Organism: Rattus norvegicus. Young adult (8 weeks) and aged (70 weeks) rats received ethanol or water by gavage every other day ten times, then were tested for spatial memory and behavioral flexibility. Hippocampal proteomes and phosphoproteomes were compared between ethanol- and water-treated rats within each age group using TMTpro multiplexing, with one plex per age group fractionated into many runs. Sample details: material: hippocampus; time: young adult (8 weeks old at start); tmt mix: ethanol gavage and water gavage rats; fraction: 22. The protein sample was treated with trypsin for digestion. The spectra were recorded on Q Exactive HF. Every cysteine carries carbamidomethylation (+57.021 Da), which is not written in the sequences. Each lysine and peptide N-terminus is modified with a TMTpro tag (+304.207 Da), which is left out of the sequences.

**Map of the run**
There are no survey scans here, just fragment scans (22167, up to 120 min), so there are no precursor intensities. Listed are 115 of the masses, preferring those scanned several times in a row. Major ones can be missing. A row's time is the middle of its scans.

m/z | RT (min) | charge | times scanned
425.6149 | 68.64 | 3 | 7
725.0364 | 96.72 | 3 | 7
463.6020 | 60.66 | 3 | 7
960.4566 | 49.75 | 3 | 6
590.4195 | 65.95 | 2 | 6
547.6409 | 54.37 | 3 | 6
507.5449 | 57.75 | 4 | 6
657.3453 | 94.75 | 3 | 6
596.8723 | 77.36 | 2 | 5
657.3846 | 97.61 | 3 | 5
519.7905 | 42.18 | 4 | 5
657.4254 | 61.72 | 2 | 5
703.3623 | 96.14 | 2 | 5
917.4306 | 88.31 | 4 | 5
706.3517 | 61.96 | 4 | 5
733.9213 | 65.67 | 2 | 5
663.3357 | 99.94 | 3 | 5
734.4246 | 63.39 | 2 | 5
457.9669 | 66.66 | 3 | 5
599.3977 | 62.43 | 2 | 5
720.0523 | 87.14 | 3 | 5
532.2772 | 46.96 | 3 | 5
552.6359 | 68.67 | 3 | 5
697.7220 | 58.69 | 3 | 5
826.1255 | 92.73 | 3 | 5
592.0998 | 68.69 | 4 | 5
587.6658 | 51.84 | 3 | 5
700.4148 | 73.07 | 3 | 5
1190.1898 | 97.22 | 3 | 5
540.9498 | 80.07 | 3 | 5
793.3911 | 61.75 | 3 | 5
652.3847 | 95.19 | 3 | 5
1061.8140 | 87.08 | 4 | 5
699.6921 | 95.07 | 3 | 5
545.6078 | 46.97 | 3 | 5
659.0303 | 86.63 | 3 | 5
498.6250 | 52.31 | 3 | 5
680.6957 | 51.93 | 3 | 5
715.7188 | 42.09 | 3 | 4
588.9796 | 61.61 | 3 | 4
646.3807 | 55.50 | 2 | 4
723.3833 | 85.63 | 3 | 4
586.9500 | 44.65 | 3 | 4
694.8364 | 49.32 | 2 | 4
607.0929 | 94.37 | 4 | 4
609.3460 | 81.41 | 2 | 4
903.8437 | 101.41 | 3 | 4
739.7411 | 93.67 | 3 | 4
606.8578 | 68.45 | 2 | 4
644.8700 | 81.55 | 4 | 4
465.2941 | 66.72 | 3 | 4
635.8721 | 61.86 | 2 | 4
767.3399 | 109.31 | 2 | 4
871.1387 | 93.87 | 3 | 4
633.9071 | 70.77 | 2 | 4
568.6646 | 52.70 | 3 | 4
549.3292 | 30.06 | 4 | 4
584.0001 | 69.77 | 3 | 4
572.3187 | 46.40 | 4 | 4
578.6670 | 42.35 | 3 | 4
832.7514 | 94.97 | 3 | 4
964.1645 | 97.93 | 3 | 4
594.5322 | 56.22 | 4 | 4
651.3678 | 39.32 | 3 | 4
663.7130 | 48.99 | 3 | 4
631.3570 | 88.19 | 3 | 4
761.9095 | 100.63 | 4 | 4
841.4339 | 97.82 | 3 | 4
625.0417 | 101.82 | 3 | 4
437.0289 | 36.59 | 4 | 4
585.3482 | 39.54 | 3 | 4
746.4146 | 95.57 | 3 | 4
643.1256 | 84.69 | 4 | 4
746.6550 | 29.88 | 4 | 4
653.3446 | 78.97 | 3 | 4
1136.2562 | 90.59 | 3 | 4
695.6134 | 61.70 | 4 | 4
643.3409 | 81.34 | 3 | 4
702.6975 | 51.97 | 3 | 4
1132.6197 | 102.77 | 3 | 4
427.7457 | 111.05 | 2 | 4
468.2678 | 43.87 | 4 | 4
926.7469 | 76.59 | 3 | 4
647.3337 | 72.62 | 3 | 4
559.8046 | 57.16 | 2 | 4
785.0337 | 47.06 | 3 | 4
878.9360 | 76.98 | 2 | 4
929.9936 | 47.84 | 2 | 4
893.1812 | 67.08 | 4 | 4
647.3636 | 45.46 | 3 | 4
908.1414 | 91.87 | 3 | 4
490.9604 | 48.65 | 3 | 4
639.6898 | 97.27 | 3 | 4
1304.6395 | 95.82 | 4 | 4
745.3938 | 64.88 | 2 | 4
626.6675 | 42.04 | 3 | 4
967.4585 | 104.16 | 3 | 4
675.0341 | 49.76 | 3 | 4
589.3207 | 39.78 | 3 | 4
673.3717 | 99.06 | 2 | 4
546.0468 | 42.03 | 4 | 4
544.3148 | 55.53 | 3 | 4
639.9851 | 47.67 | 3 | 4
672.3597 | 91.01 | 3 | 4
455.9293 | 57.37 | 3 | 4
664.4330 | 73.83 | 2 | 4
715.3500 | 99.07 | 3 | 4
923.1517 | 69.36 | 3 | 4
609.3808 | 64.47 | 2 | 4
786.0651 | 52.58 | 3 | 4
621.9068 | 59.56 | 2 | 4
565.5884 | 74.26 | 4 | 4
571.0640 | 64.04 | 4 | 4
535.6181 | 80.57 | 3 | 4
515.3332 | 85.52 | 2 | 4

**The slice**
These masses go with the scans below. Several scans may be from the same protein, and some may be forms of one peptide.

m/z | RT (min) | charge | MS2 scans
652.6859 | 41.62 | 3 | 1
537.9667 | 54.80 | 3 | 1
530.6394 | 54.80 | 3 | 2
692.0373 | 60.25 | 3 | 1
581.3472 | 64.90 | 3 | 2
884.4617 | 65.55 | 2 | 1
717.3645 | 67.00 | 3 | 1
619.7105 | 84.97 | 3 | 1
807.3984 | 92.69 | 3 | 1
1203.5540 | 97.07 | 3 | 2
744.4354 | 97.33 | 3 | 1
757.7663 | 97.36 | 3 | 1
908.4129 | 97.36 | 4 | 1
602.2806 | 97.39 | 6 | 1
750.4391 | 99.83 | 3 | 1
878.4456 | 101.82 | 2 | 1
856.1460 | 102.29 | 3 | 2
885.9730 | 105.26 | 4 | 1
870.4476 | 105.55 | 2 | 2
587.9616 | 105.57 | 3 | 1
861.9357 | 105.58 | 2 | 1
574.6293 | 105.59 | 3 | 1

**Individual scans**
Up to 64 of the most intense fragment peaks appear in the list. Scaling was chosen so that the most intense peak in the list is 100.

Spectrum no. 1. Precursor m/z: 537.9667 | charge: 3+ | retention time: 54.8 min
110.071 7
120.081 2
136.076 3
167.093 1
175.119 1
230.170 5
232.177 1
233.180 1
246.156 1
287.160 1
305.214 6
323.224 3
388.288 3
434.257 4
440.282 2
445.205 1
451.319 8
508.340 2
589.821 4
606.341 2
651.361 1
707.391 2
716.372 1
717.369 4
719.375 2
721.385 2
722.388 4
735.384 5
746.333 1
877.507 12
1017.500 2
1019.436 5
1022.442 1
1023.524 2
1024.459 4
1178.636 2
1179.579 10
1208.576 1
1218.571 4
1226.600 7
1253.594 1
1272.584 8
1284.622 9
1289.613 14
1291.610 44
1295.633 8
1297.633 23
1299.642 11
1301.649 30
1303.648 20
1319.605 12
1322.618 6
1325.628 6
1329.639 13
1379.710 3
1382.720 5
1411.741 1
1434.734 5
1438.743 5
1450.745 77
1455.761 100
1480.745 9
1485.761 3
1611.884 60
Possible peptides: unassigned

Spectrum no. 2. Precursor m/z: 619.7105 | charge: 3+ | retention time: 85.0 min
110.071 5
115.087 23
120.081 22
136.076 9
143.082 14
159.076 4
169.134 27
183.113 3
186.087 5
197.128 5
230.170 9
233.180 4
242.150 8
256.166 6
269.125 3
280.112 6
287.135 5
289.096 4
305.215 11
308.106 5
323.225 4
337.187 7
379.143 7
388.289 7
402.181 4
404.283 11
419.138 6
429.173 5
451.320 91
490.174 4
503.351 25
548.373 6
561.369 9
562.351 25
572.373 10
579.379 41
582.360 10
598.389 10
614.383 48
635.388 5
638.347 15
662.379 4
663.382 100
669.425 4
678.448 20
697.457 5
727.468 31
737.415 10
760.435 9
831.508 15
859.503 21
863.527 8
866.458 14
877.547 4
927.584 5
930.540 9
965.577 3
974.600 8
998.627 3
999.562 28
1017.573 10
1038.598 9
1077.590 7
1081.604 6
Possible peptides:
1. VVCPVASILYK: 0.99
Source protein: Branched-chain-amino-acid aminotransferase, cytosolic (Bcat1, P54690)
Assignments:
  663.382 b3
  451.320 y1
  614.383 y2
  727.468 y3
  999.562 b7-H2O
  169.134 int(PV-CO)
  503.351 b2
  859.503 b5
  831.508 a5
  305.215 tag ion
  404.283 b1
  1017.573 b7
  930.540 b6
  136.076 Y immonium
  760.435 b4
  927.584 y5
  197.128 int(PV)
  635.388 a3
  159.076 int(AS)
  998.627 y6

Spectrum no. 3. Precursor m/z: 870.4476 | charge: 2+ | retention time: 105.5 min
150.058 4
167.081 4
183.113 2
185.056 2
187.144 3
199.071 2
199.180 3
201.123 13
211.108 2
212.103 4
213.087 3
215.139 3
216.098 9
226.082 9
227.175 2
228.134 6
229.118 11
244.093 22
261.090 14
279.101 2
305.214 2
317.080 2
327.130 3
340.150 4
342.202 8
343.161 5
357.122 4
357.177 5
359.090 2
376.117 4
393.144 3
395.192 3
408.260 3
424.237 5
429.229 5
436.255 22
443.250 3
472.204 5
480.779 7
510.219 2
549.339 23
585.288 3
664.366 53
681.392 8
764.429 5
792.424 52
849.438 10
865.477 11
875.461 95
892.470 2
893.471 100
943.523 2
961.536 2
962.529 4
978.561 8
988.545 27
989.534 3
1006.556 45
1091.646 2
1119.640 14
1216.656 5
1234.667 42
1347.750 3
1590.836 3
Possible peptides:
1. MLDQTLLDLNEM: 0.99
Source protein: Tropomyosin alpha-3 chain (Tpm3, Q63610)
Assignments:
  893.471 b5
  875.461 b5-H2O
  664.366 b3
  792.424 b4
  1006.556 b6
  1234.667 b8
  988.545 b6-H2O
  549.339 b2
  244.093 int(DQ)
  436.255 b1
  1119.640 b7
  261.090 y2-H2O
  201.123 int(LD-CO)
  229.118 int(LD)
  865.477 a5
  216.098 int(DQ-CO)
  342.202 int(LLD)
  978.561 a6
  228.134 int(LN)
  1216.656 b8-H2O
  764.429 a4
  357.177 int(LDQ)
  343.161 int(DLN)
  472.204 int(DLNE)
  150.058 y1
  376.117 y3-NH3
  215.139 int(TL)
  408.260 a1
  989.534 b6-NH3
  393.144 y3
  187.144 int(TL-CO)
  443.250 int(TLLD)
  1590.836 b11
  1347.750 b9
  199.180 int(LL-CO)
  227.175 int(LL)
  279.101 y2
  305.214 tag ion
  1091.646 a7

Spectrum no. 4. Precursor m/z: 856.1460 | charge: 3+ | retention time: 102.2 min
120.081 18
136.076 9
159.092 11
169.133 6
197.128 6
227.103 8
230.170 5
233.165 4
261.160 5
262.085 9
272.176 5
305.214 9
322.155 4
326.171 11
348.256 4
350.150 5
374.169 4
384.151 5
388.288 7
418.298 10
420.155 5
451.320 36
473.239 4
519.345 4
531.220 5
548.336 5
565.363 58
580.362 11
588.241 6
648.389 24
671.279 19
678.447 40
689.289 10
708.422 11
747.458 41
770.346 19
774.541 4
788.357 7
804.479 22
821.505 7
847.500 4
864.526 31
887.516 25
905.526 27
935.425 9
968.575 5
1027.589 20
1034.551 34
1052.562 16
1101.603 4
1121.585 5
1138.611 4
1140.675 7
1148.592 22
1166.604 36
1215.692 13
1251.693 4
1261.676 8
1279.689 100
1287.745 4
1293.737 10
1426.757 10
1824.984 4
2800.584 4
Possible peptides:
1. ITEVGTM(+15.99)NLFLYWINK: 0.99
Source protein: Branched-chain-amino-acid aminotransferase, cytosolic (Bcat1, P54690)
Assignments:
  1279.689 b9
  565.363 y2
  747.458 b4
  678.447 y3
  451.320 y1
  1166.604 b8
  1034.551 b7-H2O
  864.526 y4
  905.526 b6
  887.516 b6-H2O
  648.389 b3
  1148.592 b8-H2O
  804.479 b5
  1027.589 y5
  120.081 F immonium
  1052.562 b7
  1215.692 b9-CH4SO
  159.092 W immonium
  1426.757 b10
  418.298 b1
  305.214 tag ion
  136.076 Y immonium
  262.085 int(M(+15.99)N)
  1261.676 b9-H2O
  1140.675 y6
  420.155 int(GTM(+15.99)N)
  350.150 int(YW)
  261.160 int(LF)
  548.336 y2-NH3
  1138.611 a8
  1251.693 a9
  519.345 b2
  1287.745 y7
  233.165 int(LF-CO)
  322.155 int(YW-CO)
  847.500 y4-NH3
  1824.984 b13-CH4SO

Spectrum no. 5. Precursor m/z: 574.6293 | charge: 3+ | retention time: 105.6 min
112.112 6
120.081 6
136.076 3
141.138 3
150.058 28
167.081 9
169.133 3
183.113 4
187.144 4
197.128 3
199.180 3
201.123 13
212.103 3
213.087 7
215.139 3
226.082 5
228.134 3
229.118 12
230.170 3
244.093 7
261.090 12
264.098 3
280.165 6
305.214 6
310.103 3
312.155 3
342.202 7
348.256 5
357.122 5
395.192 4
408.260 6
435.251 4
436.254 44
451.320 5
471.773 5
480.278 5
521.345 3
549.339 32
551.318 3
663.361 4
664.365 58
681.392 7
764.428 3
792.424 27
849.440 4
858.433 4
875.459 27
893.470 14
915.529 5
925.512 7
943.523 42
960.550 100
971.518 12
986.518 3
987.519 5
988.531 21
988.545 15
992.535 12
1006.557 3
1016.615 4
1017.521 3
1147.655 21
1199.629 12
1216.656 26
Possible peptides: no reliable match

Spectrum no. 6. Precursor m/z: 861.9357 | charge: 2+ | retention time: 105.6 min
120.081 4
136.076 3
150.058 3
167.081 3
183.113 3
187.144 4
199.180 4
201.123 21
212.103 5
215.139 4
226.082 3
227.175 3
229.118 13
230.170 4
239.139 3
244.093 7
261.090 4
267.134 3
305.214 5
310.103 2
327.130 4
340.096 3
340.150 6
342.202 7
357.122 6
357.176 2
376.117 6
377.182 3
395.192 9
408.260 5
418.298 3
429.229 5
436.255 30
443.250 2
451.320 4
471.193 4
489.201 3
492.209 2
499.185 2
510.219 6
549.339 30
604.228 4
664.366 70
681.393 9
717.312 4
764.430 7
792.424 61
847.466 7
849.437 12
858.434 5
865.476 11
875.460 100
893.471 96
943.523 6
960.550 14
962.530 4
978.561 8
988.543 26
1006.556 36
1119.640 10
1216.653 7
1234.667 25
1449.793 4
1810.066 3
Against scan 3, this peptide measures about 17.02 Da lighter. Shared peaks include scan 3's b2, b3, b4, b5, b6, b7, b8 and y1. Shifted by that mass: scan 3's y3 to 376.117.
Possible peptides:
1. MLDQTLLDLN(-17.03)EM: 0.75
Source protein: Tropomyosin alpha-3 chain (Tpm3, Q63610), if the peptide is right
Assignments:
  875.460 b5-H2O
  893.471 b5
  664.366 b3
  792.424 b4
  1006.556 b6
  549.339 b2
  436.255 b1
  988.543 b6-H2O
  1234.667 b8
  201.123 int(LD-CO)
  229.118 int(LD)
  865.476 a5
  1119.640 b7
  978.561 a6
  1216.653 b8-H2O
  764.430 a4
  342.202 int(LLD)
  244.093 int(DQ)
  340.150 int(LN(-17.03)E)
  376.117 y3
  408.260 a1
  305.214 tag ion
  187.144 int(TL-CO)
  717.312 y6
  604.228 y5
  215.139 int(TL)
  261.090 y2-H2O
  471.193 y4-H2O
  199.180 int(LL-CO)
  489.201 y4
  150.058 y1
  227.175 int(LL)
  443.250 int(TLLD)
  357.176 int(LDQ)

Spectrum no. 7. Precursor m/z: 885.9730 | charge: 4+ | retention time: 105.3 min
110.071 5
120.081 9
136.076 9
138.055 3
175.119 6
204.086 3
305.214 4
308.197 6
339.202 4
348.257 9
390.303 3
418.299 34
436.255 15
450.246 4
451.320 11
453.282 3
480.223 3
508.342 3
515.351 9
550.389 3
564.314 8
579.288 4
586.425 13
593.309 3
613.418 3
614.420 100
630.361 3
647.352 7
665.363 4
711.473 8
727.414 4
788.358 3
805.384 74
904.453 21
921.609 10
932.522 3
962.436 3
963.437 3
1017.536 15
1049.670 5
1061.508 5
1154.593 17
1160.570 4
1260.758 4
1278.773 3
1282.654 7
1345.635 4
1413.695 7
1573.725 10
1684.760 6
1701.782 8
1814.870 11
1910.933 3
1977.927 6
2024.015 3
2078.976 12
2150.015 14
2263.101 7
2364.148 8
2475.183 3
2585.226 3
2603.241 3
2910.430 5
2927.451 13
Possible peptides:
1. LPVPPLQQTLATYLQCMQHLVPEEQFR: 0.99
Source protein: Choline O-acetyltransferase (Chat, P32738)
Assignments:
  614.420 b3
  805.384 y6
  418.299 b1
  904.453 y7
  1154.593 y9
  1017.536 y8
  436.255 int(PPLQ)
  2150.015 y17
  2927.451 y24
  586.425 a3
  2078.976 y16
  1814.870 y14
  1573.725 y12
  921.609 b6
  120.081 F immonium
  136.076 Y immonium
  515.351 b2
  1701.782 y13
  711.473 b4
  564.314 int(PPLQQ)
  2364.148 y19
  1282.654 y10
  2263.101 y18
  1413.695 y11
  308.197 int(PPL)
  175.119 y1
  1977.927 y15
  1684.760 y13-NH3
  1049.670 b7
  2910.430 y24-NH3
  110.071 H immonium
  1260.758 b9-H2O
  305.214 tag ion
  579.288 y4
  665.363 int(PPLQQT)
  339.202 int(PLQ)
  450.246 y3
  788.358 y6-NH3
  1278.773 b9
  2603.241 y21-NH3
  2475.183 y20-NH3
  390.303 a1

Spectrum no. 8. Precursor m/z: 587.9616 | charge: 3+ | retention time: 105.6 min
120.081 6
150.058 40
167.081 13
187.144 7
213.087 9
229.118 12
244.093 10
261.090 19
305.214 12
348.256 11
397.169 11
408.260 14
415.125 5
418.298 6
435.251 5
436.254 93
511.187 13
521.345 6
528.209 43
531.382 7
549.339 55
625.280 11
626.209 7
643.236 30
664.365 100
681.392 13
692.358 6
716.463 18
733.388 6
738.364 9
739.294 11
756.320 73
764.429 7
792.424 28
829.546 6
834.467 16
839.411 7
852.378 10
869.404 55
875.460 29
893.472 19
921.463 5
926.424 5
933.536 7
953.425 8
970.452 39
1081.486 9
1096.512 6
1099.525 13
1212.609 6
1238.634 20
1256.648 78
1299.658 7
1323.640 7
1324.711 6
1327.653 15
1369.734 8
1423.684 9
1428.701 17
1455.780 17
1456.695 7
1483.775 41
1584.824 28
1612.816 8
Compared with scan 3, the neutral mass is about 21.98 Da heavier. Shared peaks include scan 3's b1, b2, b3, b4, b5 and y1. Moved by the same mass: scan 3's b8 to 1256.648, b9 to 1369.734, b11 to 1612.816.
Possible peptides:
1. MLDQTLLDLNEM + a sodium ion in place of a proton (+21.982 Da) (site open): 0.90
Source protein: Tropomyosin alpha-3 chain (Tpm3, Q63610)
Assignments:
  664.365 b3
  436.254 b1
  1256.648 b8
  756.320 y6
  869.404 y7
  549.339 b2
  1483.775 b10
  150.058 y1
  970.452 y8
  643.236 y5
  875.460 b5-H2O
  792.424 b4
  1584.824 a11
  1238.634 b8-H2O
  893.472 b5
  261.090 y2-H2O
  1455.780 a10
  408.260 a1
  305.214 tag ion
  229.118 int(LD)
  739.294 y6-NH3
  244.093 int(DQ)
  852.378 y7-NH3
  1081.486 y9-NH3
  1369.734 b9
  1612.816 b11
  953.425 y8-NH3
  764.429 a4
  626.209 y5-NH3
  521.345 a2

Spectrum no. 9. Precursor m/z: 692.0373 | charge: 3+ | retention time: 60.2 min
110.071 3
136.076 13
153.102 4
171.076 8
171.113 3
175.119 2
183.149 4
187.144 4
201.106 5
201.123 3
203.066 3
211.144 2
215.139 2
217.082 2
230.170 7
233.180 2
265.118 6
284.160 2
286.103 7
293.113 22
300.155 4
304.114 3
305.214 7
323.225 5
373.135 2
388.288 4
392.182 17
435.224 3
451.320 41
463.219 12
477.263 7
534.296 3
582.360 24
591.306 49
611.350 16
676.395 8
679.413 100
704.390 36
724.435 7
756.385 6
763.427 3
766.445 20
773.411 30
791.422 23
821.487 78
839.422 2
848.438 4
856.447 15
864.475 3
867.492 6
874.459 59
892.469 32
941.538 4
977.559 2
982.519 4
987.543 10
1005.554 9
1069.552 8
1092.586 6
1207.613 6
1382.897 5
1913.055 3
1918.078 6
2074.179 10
Possible peptides:
1. GN(+0.98)NLSTISDTSPMK: 0.95
Source protein: Voltage-dependent P/Q-type calcium channel subunit alpha-1A (Cacna1a, P54282)
Assignments:
  679.413 y3
  874.459 b6-H2O
  591.306 b3
  451.320 y1
  704.390 b4
  892.469 b6
  773.411 b5-H2O
  582.360 y2
  791.422 b5
  766.445 y4
  987.543 b7-H2O
  1005.554 b7
  1069.552 y7
  676.395 a4
  477.263 b2
  286.103 int(SDT-H2O)
  305.214 tag ion
  867.492 y5
  1207.613 b9
  1092.586 b8
  982.519 y6
  187.144 int(TI-CO)
  864.475 a6
  201.123 int(LS)
  763.427 a5
  203.066 int(SD)
  304.114 int(SDT)
  215.139 int(TI)
  217.082 int(DT)
  977.559 a7

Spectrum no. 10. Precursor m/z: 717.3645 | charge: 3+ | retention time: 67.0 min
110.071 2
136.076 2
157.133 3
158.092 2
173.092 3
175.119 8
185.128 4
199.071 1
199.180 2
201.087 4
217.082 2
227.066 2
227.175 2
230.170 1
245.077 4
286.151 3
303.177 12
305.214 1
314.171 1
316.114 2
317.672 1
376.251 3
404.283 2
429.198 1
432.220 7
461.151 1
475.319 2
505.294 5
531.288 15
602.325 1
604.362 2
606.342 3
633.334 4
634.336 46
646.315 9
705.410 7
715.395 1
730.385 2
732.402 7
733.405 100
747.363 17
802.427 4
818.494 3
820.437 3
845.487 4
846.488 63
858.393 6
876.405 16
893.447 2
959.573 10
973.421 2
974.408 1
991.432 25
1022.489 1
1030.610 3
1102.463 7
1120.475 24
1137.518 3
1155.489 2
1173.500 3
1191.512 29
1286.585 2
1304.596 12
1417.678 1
Possible peptides:
1. AEEVILAEDETDVEQR: 0.99
Source protein: Voltage-dependent P/Q-type calcium channel subunit alpha-1A (Cacna1a, P54282)
Assignments:
  733.405 b4
  846.488 b5
  634.336 b3
  1191.512 y10
  991.432 y8
  1120.475 y9
  747.363 y6
  876.405 y7
  531.288 y4
  303.177 y2
  1304.596 y11
  959.573 b6
  646.315 y5
  175.119 y1
  432.220 y3
  705.410 a4
  1102.463 y9-H2O
  858.393 y7-H2O
  505.294 b2
  245.077 int(ED)
  185.128 int(LA)
  201.087 int(AE)
  376.251 b1
  1173.500 y10-H2O
  818.494 a5
  1030.610 b7
  286.151 y2-NH3
  157.133 int(LA-CO)
  606.342 a3
  173.092 int(AE-CO)
  316.114 int(AED)
  973.421 y8-H2O
  199.180 int(IL-CO)
  227.175 int(IL)
  217.082 int(TD)
  227.066 int(ED-H2O)
  158.092 y1-NH3
  1286.585 y11-H2O
  715.395 b4-H2O
  305.214 tag ion
  199.071 int(TD-H2O)
  429.198 int(LAED)
  1417.678 y12
  314.171 int(LAE)
  461.151 int(DETD)
  974.408 y8-NH3

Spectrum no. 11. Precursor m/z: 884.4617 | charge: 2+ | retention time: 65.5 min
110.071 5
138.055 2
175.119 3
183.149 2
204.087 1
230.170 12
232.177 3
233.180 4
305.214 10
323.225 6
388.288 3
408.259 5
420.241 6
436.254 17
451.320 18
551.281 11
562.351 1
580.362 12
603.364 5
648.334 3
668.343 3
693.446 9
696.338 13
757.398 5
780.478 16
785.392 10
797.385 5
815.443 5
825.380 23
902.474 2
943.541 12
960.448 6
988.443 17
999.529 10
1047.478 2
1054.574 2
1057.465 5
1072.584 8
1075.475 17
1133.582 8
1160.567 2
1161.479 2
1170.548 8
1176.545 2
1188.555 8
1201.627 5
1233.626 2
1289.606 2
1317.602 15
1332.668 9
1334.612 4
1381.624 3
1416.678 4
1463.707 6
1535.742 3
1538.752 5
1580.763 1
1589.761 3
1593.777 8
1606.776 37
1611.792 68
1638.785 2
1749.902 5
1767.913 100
Possible peptides:
1. MMEEYSLEK: 0.99
Source protein: Voltage-dependent P/Q-type calcium channel subunit alpha-1A (Cacna1a, P54282)
Assignments:
  1767.913 parent
  825.380 b4
  451.320 y1
  436.254 b1
  1075.475 b6
  988.443 b5
  780.478 y4
  1317.602 b8
  696.338 b3
  580.362 y2
  943.541 y5
  305.214 tag ion
  693.446 y3
  1332.668 y8
  1072.584 y6
  1170.548 b7-H2O
  1188.555 b7
  960.448 a5
  1057.465 b6-H2O
  408.259 a1
  1201.627 y7
  797.385 a4
  668.343 a3
  1160.567 a7
  1047.478 a6
  1054.574 y6-H2O
  1289.606 a8
  562.351 y2-H2O

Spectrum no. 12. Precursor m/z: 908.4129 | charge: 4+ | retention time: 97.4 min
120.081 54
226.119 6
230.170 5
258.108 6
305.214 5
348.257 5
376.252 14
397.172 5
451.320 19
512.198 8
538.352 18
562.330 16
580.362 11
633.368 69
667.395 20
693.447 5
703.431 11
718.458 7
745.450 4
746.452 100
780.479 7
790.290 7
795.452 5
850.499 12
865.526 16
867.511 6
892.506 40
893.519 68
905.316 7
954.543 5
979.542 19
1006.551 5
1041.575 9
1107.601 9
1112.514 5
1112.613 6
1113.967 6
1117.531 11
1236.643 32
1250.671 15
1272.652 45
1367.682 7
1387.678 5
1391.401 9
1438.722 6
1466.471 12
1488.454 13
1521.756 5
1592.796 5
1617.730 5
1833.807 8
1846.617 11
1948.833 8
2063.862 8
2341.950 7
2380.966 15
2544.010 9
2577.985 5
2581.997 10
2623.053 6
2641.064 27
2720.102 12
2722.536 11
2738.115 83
Possible peptides:
1. AWALFPPSDDYDDTDDDDPFNPQESK plus a sodium ion in place of a proton (+21.982 Da), site not determined: 0.90
Source protein: Protein tweety homolog 1 (Ttyh1, P0C5X8)
Assignments:
  746.452 b4
  2738.115 y21
  633.368 b3
  893.519 b5
  120.081 F immonium
  892.506 y5
  2641.064 y20
  667.395 y3
  451.320 y1
  538.352 y2
  562.330 b2
  865.526 a5
  2380.966 b18
  1250.671 y8
  376.252 b1
  2720.102 y21-H2O
  2544.010 y19
  512.198 int(PPSDD)
  1948.833 y14
  1833.807 y13
  2063.862 y15
  718.458 a4
  2341.950 y17
  2623.053 y20-H2O
  226.119 int(PQ)
  258.108 int(QE)
  1113.967 y16²⁺
  1006.551 y6
  397.172 int(PPSD)
  1617.730 y11
  348.257 a1
  795.452 y4
  305.214 tag ion

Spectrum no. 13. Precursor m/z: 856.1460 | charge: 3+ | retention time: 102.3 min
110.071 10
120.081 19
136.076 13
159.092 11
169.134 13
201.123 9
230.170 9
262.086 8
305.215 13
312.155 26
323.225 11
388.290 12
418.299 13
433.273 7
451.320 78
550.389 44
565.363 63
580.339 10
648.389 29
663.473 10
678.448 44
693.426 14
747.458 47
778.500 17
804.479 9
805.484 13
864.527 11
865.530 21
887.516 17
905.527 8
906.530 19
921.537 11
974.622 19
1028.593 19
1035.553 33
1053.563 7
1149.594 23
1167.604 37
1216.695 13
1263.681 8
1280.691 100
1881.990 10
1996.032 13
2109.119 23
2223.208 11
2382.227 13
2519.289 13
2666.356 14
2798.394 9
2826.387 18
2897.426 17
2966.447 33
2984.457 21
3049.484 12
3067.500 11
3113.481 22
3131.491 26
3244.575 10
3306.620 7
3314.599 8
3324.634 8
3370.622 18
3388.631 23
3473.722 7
The same precursor as scan 4 and at about the same time. The peaks in common include that scan's b3, b4, b5, b6, y1, y2, y3 and y4.
Possible peptides:
1. ITEVGTM(+15.99)NLFLYWINK: 0.99
Source protein: Branched-chain-amino-acid aminotransferase, cytosolic (Bcat1, P54690)
Assignments:
  451.320 y1
  565.363 y2
  747.458 b4
  678.448 y3
  648.389 b3
  120.081 F immonium
  887.516 b6-H2O
  136.076 Y immonium
  305.215 tag ion
  418.299 b1
  159.092 W immonium
  864.527 y4
  804.479 b5
  905.527 b6

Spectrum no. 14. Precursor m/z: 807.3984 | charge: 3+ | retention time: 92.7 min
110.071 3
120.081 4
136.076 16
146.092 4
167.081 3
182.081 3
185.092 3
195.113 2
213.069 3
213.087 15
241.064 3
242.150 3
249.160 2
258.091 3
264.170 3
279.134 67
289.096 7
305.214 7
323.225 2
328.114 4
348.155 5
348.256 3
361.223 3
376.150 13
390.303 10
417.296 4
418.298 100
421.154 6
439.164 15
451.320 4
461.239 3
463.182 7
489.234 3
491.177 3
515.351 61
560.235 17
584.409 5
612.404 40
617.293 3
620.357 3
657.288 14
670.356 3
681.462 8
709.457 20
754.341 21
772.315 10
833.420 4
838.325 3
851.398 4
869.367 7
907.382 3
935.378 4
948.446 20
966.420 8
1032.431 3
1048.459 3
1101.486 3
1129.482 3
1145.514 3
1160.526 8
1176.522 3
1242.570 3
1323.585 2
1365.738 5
Possible peptides:
1. LPPPPPPSYDPDYIQCPY: 0.90
Source protein: Zinc finger C2HC domain-containing protein 1A (Zc2hc1a, A0A8I6AU51)
Assignments:
  418.298 b1
  279.134 y2
  515.351 b2
  612.404 b3
  709.457 b4
  560.235 int(PPSYD)
  136.076 Y immonium
  439.164 y3
  213.087 int(DP)
  657.288 int(PPPSYD)
  376.150 int(YDP)
  390.303 a1
  681.462 a4
  289.096 int(QC)
  463.182 int(PSYD)
  305.214 tag ion
  421.154 y3-H2O
  1365.738 b10
  584.409 a3
  348.155 int(PSY)
  328.114 int(DPD)
  242.150 int(IQ)
  491.177 int(YDPD)
  258.091 int(CP)
  617.293 int(PDYIQ)
  489.234 int(PDYI)
  185.092 int(PS)
  167.081 int(PS-H2O)
  182.081 y1
  195.113 int(PP)

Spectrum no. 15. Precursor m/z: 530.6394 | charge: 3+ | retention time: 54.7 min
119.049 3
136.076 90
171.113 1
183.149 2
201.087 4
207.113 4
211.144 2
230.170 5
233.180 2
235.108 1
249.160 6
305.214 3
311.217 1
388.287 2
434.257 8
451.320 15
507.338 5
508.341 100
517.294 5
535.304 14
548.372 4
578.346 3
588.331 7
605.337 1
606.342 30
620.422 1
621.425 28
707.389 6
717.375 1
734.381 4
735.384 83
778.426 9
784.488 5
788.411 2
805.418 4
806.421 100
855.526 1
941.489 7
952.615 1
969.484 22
Possible peptides:
1. ETAEAYLGK: 0.99
Source protein: Endoplasmic reticulum chaperone BiP (Hspa5, P06761)
Assignments:
  806.421 b5
  508.341 y2
  136.076 Y immonium
  735.384 b4
  606.342 b3
  621.425 y3
  969.484 b6
  451.320 y1
  535.304 b2
  778.426 a5
  434.257 b1
  941.489 a6
  588.331 b3-H2O
  707.389 a4
  517.294 b2-H2O
  784.488 y4
  201.087 int(AE)
  207.113 int(AY-CO)
  305.214 tag ion
  578.346 a3
  788.411 b5-H2O
  235.108 int(AY)
  717.375 b4-H2O
  855.526 y5
  171.113 int(LG)
  311.217 y3²⁺

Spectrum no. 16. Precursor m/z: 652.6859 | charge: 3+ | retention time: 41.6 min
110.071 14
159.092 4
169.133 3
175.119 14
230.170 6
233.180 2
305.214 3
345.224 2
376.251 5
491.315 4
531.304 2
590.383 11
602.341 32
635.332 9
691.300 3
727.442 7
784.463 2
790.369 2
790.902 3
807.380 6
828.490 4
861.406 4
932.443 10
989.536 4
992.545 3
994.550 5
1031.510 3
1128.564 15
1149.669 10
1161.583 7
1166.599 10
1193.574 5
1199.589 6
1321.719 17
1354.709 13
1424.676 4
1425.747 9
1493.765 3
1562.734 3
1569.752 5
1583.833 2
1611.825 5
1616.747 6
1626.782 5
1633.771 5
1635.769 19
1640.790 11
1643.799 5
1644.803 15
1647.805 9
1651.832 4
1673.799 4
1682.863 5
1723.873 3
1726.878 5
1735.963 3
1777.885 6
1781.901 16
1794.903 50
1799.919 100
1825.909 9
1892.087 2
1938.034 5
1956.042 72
Possible peptides:
1. VSVHTPVAAVNSDEAR: 0.99
Source protein: Arf-GAP with coiled-coil, ANK repeat and PH domain-containing protein (Acap2, A0A8I5ZV04)
Assignments:
  1956.042 parent
  1128.564 y11
  110.071 H immonium
  175.119 y1
  590.383 b3
  932.443 y9
  727.442 b4
  828.490 b5
  861.406 y8
  491.315 b2
  305.214 tag ion
  691.300 y6
  1031.510 y10
  790.369 y7

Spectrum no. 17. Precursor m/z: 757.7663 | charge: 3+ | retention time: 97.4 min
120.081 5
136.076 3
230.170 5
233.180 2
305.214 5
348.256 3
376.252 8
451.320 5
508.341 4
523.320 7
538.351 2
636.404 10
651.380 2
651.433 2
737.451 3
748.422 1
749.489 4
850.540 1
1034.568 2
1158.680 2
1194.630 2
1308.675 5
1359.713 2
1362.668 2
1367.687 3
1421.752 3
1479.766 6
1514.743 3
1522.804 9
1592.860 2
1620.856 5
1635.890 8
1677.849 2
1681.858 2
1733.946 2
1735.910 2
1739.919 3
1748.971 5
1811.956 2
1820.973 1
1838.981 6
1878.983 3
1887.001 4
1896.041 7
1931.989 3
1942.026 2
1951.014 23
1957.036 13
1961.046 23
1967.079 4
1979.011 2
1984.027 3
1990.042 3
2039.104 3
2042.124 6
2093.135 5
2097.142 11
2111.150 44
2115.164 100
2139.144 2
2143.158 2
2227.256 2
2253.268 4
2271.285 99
Possible peptides:
1. AFIITINSFGTELSK, carrying a sodium ion in place of a proton (+21.982 Da) at an undetermined site: 0.90
Source protein: ATPase H+ transporting V0 subunit D1 (Atp6v0d1, F7FFW7)
Assignments:
  2271.285 parent
  636.404 b3
  1522.804 y11
  376.252 b1
  1635.890 y12
  523.320 b2
  1896.041 y14
  451.320 y1
  1620.856 b12
  1748.971 y13
  1308.675 y9
  120.081 F immonium
  305.214 tag ion
  749.489 b4
  348.256 a1
  1421.752 y10
  1592.860 a12
  538.351 y2
  1733.946 b13
  651.433 y3
  1194.630 y8
  850.540 b5
  1820.973 b14

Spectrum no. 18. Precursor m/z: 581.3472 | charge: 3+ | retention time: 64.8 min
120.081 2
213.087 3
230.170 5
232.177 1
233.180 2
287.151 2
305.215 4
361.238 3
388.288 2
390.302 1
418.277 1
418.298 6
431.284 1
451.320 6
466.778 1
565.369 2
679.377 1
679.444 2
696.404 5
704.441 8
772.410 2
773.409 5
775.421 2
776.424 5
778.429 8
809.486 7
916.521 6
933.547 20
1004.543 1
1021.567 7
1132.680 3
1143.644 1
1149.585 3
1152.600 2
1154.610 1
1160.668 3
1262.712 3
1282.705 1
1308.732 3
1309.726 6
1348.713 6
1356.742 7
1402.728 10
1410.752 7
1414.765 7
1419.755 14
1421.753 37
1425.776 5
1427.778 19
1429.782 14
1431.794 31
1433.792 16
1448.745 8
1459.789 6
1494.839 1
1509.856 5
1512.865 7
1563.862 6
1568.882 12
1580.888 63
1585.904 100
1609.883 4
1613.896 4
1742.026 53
Possible peptides:
1. LFRPDLNMK: 0.90
Source protein: Branched-chain-amino-acid aminotransferase, cytosolic (Bcat1, P54690)
Assignments:
  1742.026 parent
  933.547 b5
  704.441 b3-NH3
  809.486 y4
  1021.567 y6
  451.320 y1
  418.298 b1
  916.521 b5-NH3
  696.404 y3
  305.215 tag ion
  1132.680 a7
  361.238 b3²⁺
  1160.668 b7
  565.369 b2
  120.081 F immonium
  679.377 y3-NH3
  390.302 a1
  1143.644 b7-NH3
  1004.543 y6-NH3

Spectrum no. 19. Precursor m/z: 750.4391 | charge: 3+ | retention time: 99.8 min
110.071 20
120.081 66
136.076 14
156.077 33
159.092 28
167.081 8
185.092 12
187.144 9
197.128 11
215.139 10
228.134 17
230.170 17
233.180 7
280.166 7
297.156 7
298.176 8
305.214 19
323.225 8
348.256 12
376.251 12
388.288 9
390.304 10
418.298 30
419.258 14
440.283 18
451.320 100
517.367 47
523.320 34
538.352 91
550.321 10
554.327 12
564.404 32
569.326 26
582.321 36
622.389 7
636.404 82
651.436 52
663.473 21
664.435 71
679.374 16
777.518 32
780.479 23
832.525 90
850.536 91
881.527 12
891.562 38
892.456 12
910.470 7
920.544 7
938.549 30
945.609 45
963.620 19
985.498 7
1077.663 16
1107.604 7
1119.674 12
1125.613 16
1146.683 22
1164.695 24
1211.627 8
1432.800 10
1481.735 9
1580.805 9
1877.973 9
Against scan 17, the neutral mass is about 21.98 Da lighter. The peaks in common include scan 17's b1, b2, b3, b5, y1, y2 and y3.
Possible peptides:
1. AFIITINSFGTELSK: 0.99
Source protein: ATPase H+ transporting V0 subunit D1 (Atp6v0d1, F7FFW7)
Assignments:
  451.320 y1
  850.536 b5
  538.352 y2
  832.525 b5-H2O
  636.404 b3
  120.081 F immonium
  651.436 y3
  945.609 b6-H2O
  523.320 b2
  938.549 y6
  1164.695 b8
  780.479 y4
  1146.683 b8-H2O
  963.620 b6
  305.214 tag ion
  228.134 int(IN)
  1077.663 b7
  376.251 b1
  881.527 y5
  348.256 a1
  197.128 int(IT-H2O)
  215.139 int(IT)
  187.144 int(IT-CO)
  920.544 y6-H2O

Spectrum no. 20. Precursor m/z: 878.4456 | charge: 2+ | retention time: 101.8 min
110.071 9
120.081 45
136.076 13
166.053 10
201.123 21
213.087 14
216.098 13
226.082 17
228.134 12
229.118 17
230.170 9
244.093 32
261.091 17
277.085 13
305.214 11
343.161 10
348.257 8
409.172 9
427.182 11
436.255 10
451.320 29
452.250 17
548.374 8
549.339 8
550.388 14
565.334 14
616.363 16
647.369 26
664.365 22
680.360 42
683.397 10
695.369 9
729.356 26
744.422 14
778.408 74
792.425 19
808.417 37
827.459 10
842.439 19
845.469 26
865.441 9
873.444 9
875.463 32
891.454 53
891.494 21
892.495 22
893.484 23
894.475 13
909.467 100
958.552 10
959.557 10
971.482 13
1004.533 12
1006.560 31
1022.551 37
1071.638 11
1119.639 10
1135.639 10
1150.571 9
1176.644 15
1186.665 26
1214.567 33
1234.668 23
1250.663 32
Against scan 3, the neutral mass is about 16.00 Da heavier. Shifted by that mass: that scan's b1 to 452.250, b2 to 565.334, b3 to 680.360, b4 to 808.417, b5 to 909.467.
Possible peptides:
1. M(+15.99)LDQTLLDLNEM: 0.90
2. MLDQTLLDLNEM(+15.99): 0.10
Source protein: Tropomyosin alpha-3 chain (Tpm3, Q63610)
Assignments, assuming the first:
  909.467 b5
  891.454 b5-H2O
  680.360 b3
  1022.551 b6
  808.417 b4
  1250.663 b8
  845.469 b5-CH4SO
  1186.665 b8-CH4SO
  452.250 b1
  261.091 y2-H2O
  616.363 b3-CH4SO
  565.334 b2
  744.422 b4-CH4SO
  1004.533 b6-H2O
  1071.638 b7-CH4SO
  305.214 tag ion
  959.557 b6-CH4SO 13C
  958.552 b6-CH4SO
  1135.639 b7
  343.161 int(DLN)

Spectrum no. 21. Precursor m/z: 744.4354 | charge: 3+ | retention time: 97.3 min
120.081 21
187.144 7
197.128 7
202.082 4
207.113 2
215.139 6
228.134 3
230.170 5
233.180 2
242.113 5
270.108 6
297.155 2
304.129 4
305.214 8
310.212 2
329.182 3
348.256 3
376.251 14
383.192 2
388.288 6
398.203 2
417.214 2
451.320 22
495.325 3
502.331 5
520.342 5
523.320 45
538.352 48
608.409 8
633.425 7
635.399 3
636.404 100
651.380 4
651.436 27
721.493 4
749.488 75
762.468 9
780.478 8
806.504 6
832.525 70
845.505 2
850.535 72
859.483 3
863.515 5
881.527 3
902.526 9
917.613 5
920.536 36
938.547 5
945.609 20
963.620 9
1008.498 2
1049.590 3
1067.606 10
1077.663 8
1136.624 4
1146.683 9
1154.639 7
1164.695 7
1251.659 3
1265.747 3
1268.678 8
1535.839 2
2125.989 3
Possible peptides: no reliable match

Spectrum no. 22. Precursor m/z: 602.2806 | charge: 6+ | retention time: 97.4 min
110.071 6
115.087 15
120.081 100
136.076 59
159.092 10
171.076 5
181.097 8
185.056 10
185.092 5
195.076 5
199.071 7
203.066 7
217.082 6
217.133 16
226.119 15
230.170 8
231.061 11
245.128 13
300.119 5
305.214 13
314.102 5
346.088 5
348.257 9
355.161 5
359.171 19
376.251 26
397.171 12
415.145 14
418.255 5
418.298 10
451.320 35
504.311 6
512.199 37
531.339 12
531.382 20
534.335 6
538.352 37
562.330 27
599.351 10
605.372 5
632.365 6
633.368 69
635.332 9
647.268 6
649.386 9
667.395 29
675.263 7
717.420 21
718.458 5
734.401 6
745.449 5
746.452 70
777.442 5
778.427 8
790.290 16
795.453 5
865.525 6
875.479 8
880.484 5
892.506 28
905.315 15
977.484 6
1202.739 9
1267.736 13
Compared with scan 12, the neutral mass is about 21.98 Da lighter. Recurring here: scan 12's b2, b3, b4, y1, y2, y3, y4 and y5.
Possible peptides:
1. AWALFPPSDDYDDTDDDDPFNPQESK: 0.90
Source protein: Protein tweety homolog 1 (Ttyh1, P0C5X8)
Assignments:
  120.081 F immonium
  746.452 b4
  633.368 b3
  136.076 Y immonium
  512.199 int(PPSDD)
  538.352 y2
  451.320 y1
  667.395 y3
  892.506 y5
  562.330 b2
  376.251 b1
  359.171 int(PFN)
  217.133 int(FP-CO)
  226.119 int(PQ)
  415.145 int(PSDD)
  305.214 tag ion
  245.128 int(FP)
  397.171 int(PPSD)
  231.061 int(DD)
  159.092 W immonium
  185.056 int(SD-H2O)
  348.257 a1
  649.386 y3-H2O
  778.427 y4-NH3
  875.479 y5-NH3
  203.066 int(SD)
  675.263 int(PPSDDY)
  199.071 int(DT-H2O)
  534.335 a2
  217.082 int(DT)
  355.161 int(PQE)
  185.092 int(PS)
  718.458 a4
  605.372 a3
  777.442 y4-H2O
  346.088 int(DDD)
  795.453 y4
  300.119 int(PSD)

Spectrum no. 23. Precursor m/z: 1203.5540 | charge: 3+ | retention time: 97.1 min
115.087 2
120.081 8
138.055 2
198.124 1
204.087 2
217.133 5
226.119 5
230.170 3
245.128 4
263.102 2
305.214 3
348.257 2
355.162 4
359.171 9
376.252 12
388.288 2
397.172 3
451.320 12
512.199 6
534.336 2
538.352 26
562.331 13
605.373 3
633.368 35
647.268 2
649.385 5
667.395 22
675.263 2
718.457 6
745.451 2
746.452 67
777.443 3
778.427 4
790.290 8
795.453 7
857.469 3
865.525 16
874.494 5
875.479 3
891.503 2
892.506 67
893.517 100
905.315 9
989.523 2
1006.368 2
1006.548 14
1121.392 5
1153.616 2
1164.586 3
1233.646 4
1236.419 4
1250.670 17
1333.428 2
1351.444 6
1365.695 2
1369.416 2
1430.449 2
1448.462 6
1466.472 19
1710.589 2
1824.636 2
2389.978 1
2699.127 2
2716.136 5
Same neutral mass as scan 22, in a different charge state and at about the same time. Shared peaks include scan 22's b2, b3, b4, y1, y2, y3, y4 and y5.
Possible peptides:
1. AWALFPPSDDYDDTDDDDPFNPQESK: 0.99
Source protein: Protein tweety homolog 1 (Ttyh1, P0C5X8)
Assignments:
  893.517 b5
  746.452 b4
  892.506 y5
  633.368 b3
  538.352 y2
  667.395 y3
  1250.670 y8
  865.525 a5
  1006.548 y6
  562.331 b2
  376.252 b1
  451.320 y1
  359.171 int(PFN)
  120.081 F immonium
  795.453 y4
  512.199 int(PPSDD)
  718.457 a4
  226.119 int(PQ)
  874.494 y5-H2O
  649.385 y3-H2O
  217.133 int(FP-CO)
  2716.136 y21
  245.128 int(FP)
  355.162 int(PQE)
  1233.646 y8-NH3
  778.427 y4-NH3
  397.172 int(PPSD)
  305.214 tag ion
  777.443 y4-H2O
  605.373 a3
  875.479 y5-NH3
  1365.695 y9
  675.263 int(PPSDDY)
  1153.616 y7
  348.257 a1
  534.336 a2
  989.523 y6-NH3
  2699.127 b21-H2O
  198.124 int(PQ-CO)

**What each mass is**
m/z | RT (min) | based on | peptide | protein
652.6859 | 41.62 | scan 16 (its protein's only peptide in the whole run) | VSVHTPVAAVNSDEAR | Acap2 (rests on one peptide)
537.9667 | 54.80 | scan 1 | no label | -
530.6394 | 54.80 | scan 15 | ETAEAYLGK | Hspa5
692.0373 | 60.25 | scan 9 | GN(+0.98)NLSTISDTSPMK | Cacna1a
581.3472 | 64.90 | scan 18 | LFRPDLNMK | Bcat1
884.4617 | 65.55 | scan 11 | MMEEYSLEK | Cacna1a
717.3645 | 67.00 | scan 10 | AEEVILAEDETDVEQR | Cacna1a
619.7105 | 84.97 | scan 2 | VVCPVASILYK | Bcat1
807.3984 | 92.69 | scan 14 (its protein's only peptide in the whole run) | LPPPPPPSYDPDYIQCPY | Zc2hc1a (rests on one peptide)
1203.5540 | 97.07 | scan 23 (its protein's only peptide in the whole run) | AWALFPPSDDYDDTDDDDPFNPQESK | Ttyh1 (rests on one peptide)
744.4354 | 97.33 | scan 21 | no label | -
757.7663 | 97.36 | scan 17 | AFIITINSFGTELSK plus a sodium ion in place of a proton (+21.982 Da), site not determined | Atp6v0d1
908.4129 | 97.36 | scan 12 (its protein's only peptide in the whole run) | AWALFPPSDDYDDTDDDDPFNPQESK + a sodium ion in place of a proton (+21.982 Da) (site open) | Ttyh1 (rests on one peptide)
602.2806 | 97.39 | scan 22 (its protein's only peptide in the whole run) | AWALFPPSDDYDDTDDDDPFNPQESK | Ttyh1 (rests on one peptide)
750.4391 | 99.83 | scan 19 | AFIITINSFGTELSK | Atp6v0d1
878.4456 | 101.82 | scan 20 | M(+15.99)LDQTLLDLNEM (site uncertain) | Tpm3
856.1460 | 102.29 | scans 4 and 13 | ITEVGTM(+15.99)NLFLYWINK | Bcat1
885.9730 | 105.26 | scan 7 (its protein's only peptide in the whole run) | LPVPPLQQTLATYLQCMQHLVPEEQFR | Chat (rests on one peptide)
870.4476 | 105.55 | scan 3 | MLDQTLLDLNEM | Tpm3
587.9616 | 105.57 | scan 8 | MLDQTLLDLNEM plus a sodium ion in place of a proton (+21.982 Da), site not determined | Tpm3
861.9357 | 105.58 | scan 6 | MLDQTLLDLN(-17.03)EM (uncertain) | Tpm3, if the peptide is right
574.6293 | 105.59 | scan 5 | no label | -

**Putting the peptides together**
- Scans 2, 4, 13 and 18: 3 peptides of Branched-chain-amino-acid aminotransferase, cytosolic (Bcat1, P54690). These scans cover residues 135-143, 280-295 and 361-371 of its 411 residues.
- Scans 9, 10 and 11: 3 peptides of Voltage-dependent P/Q-type calcium channel subunit alpha-1A (Cacna1a, P54282). These scans cover residues 401-416, 1472-1480 and 2061-2074 of its 2212 residues.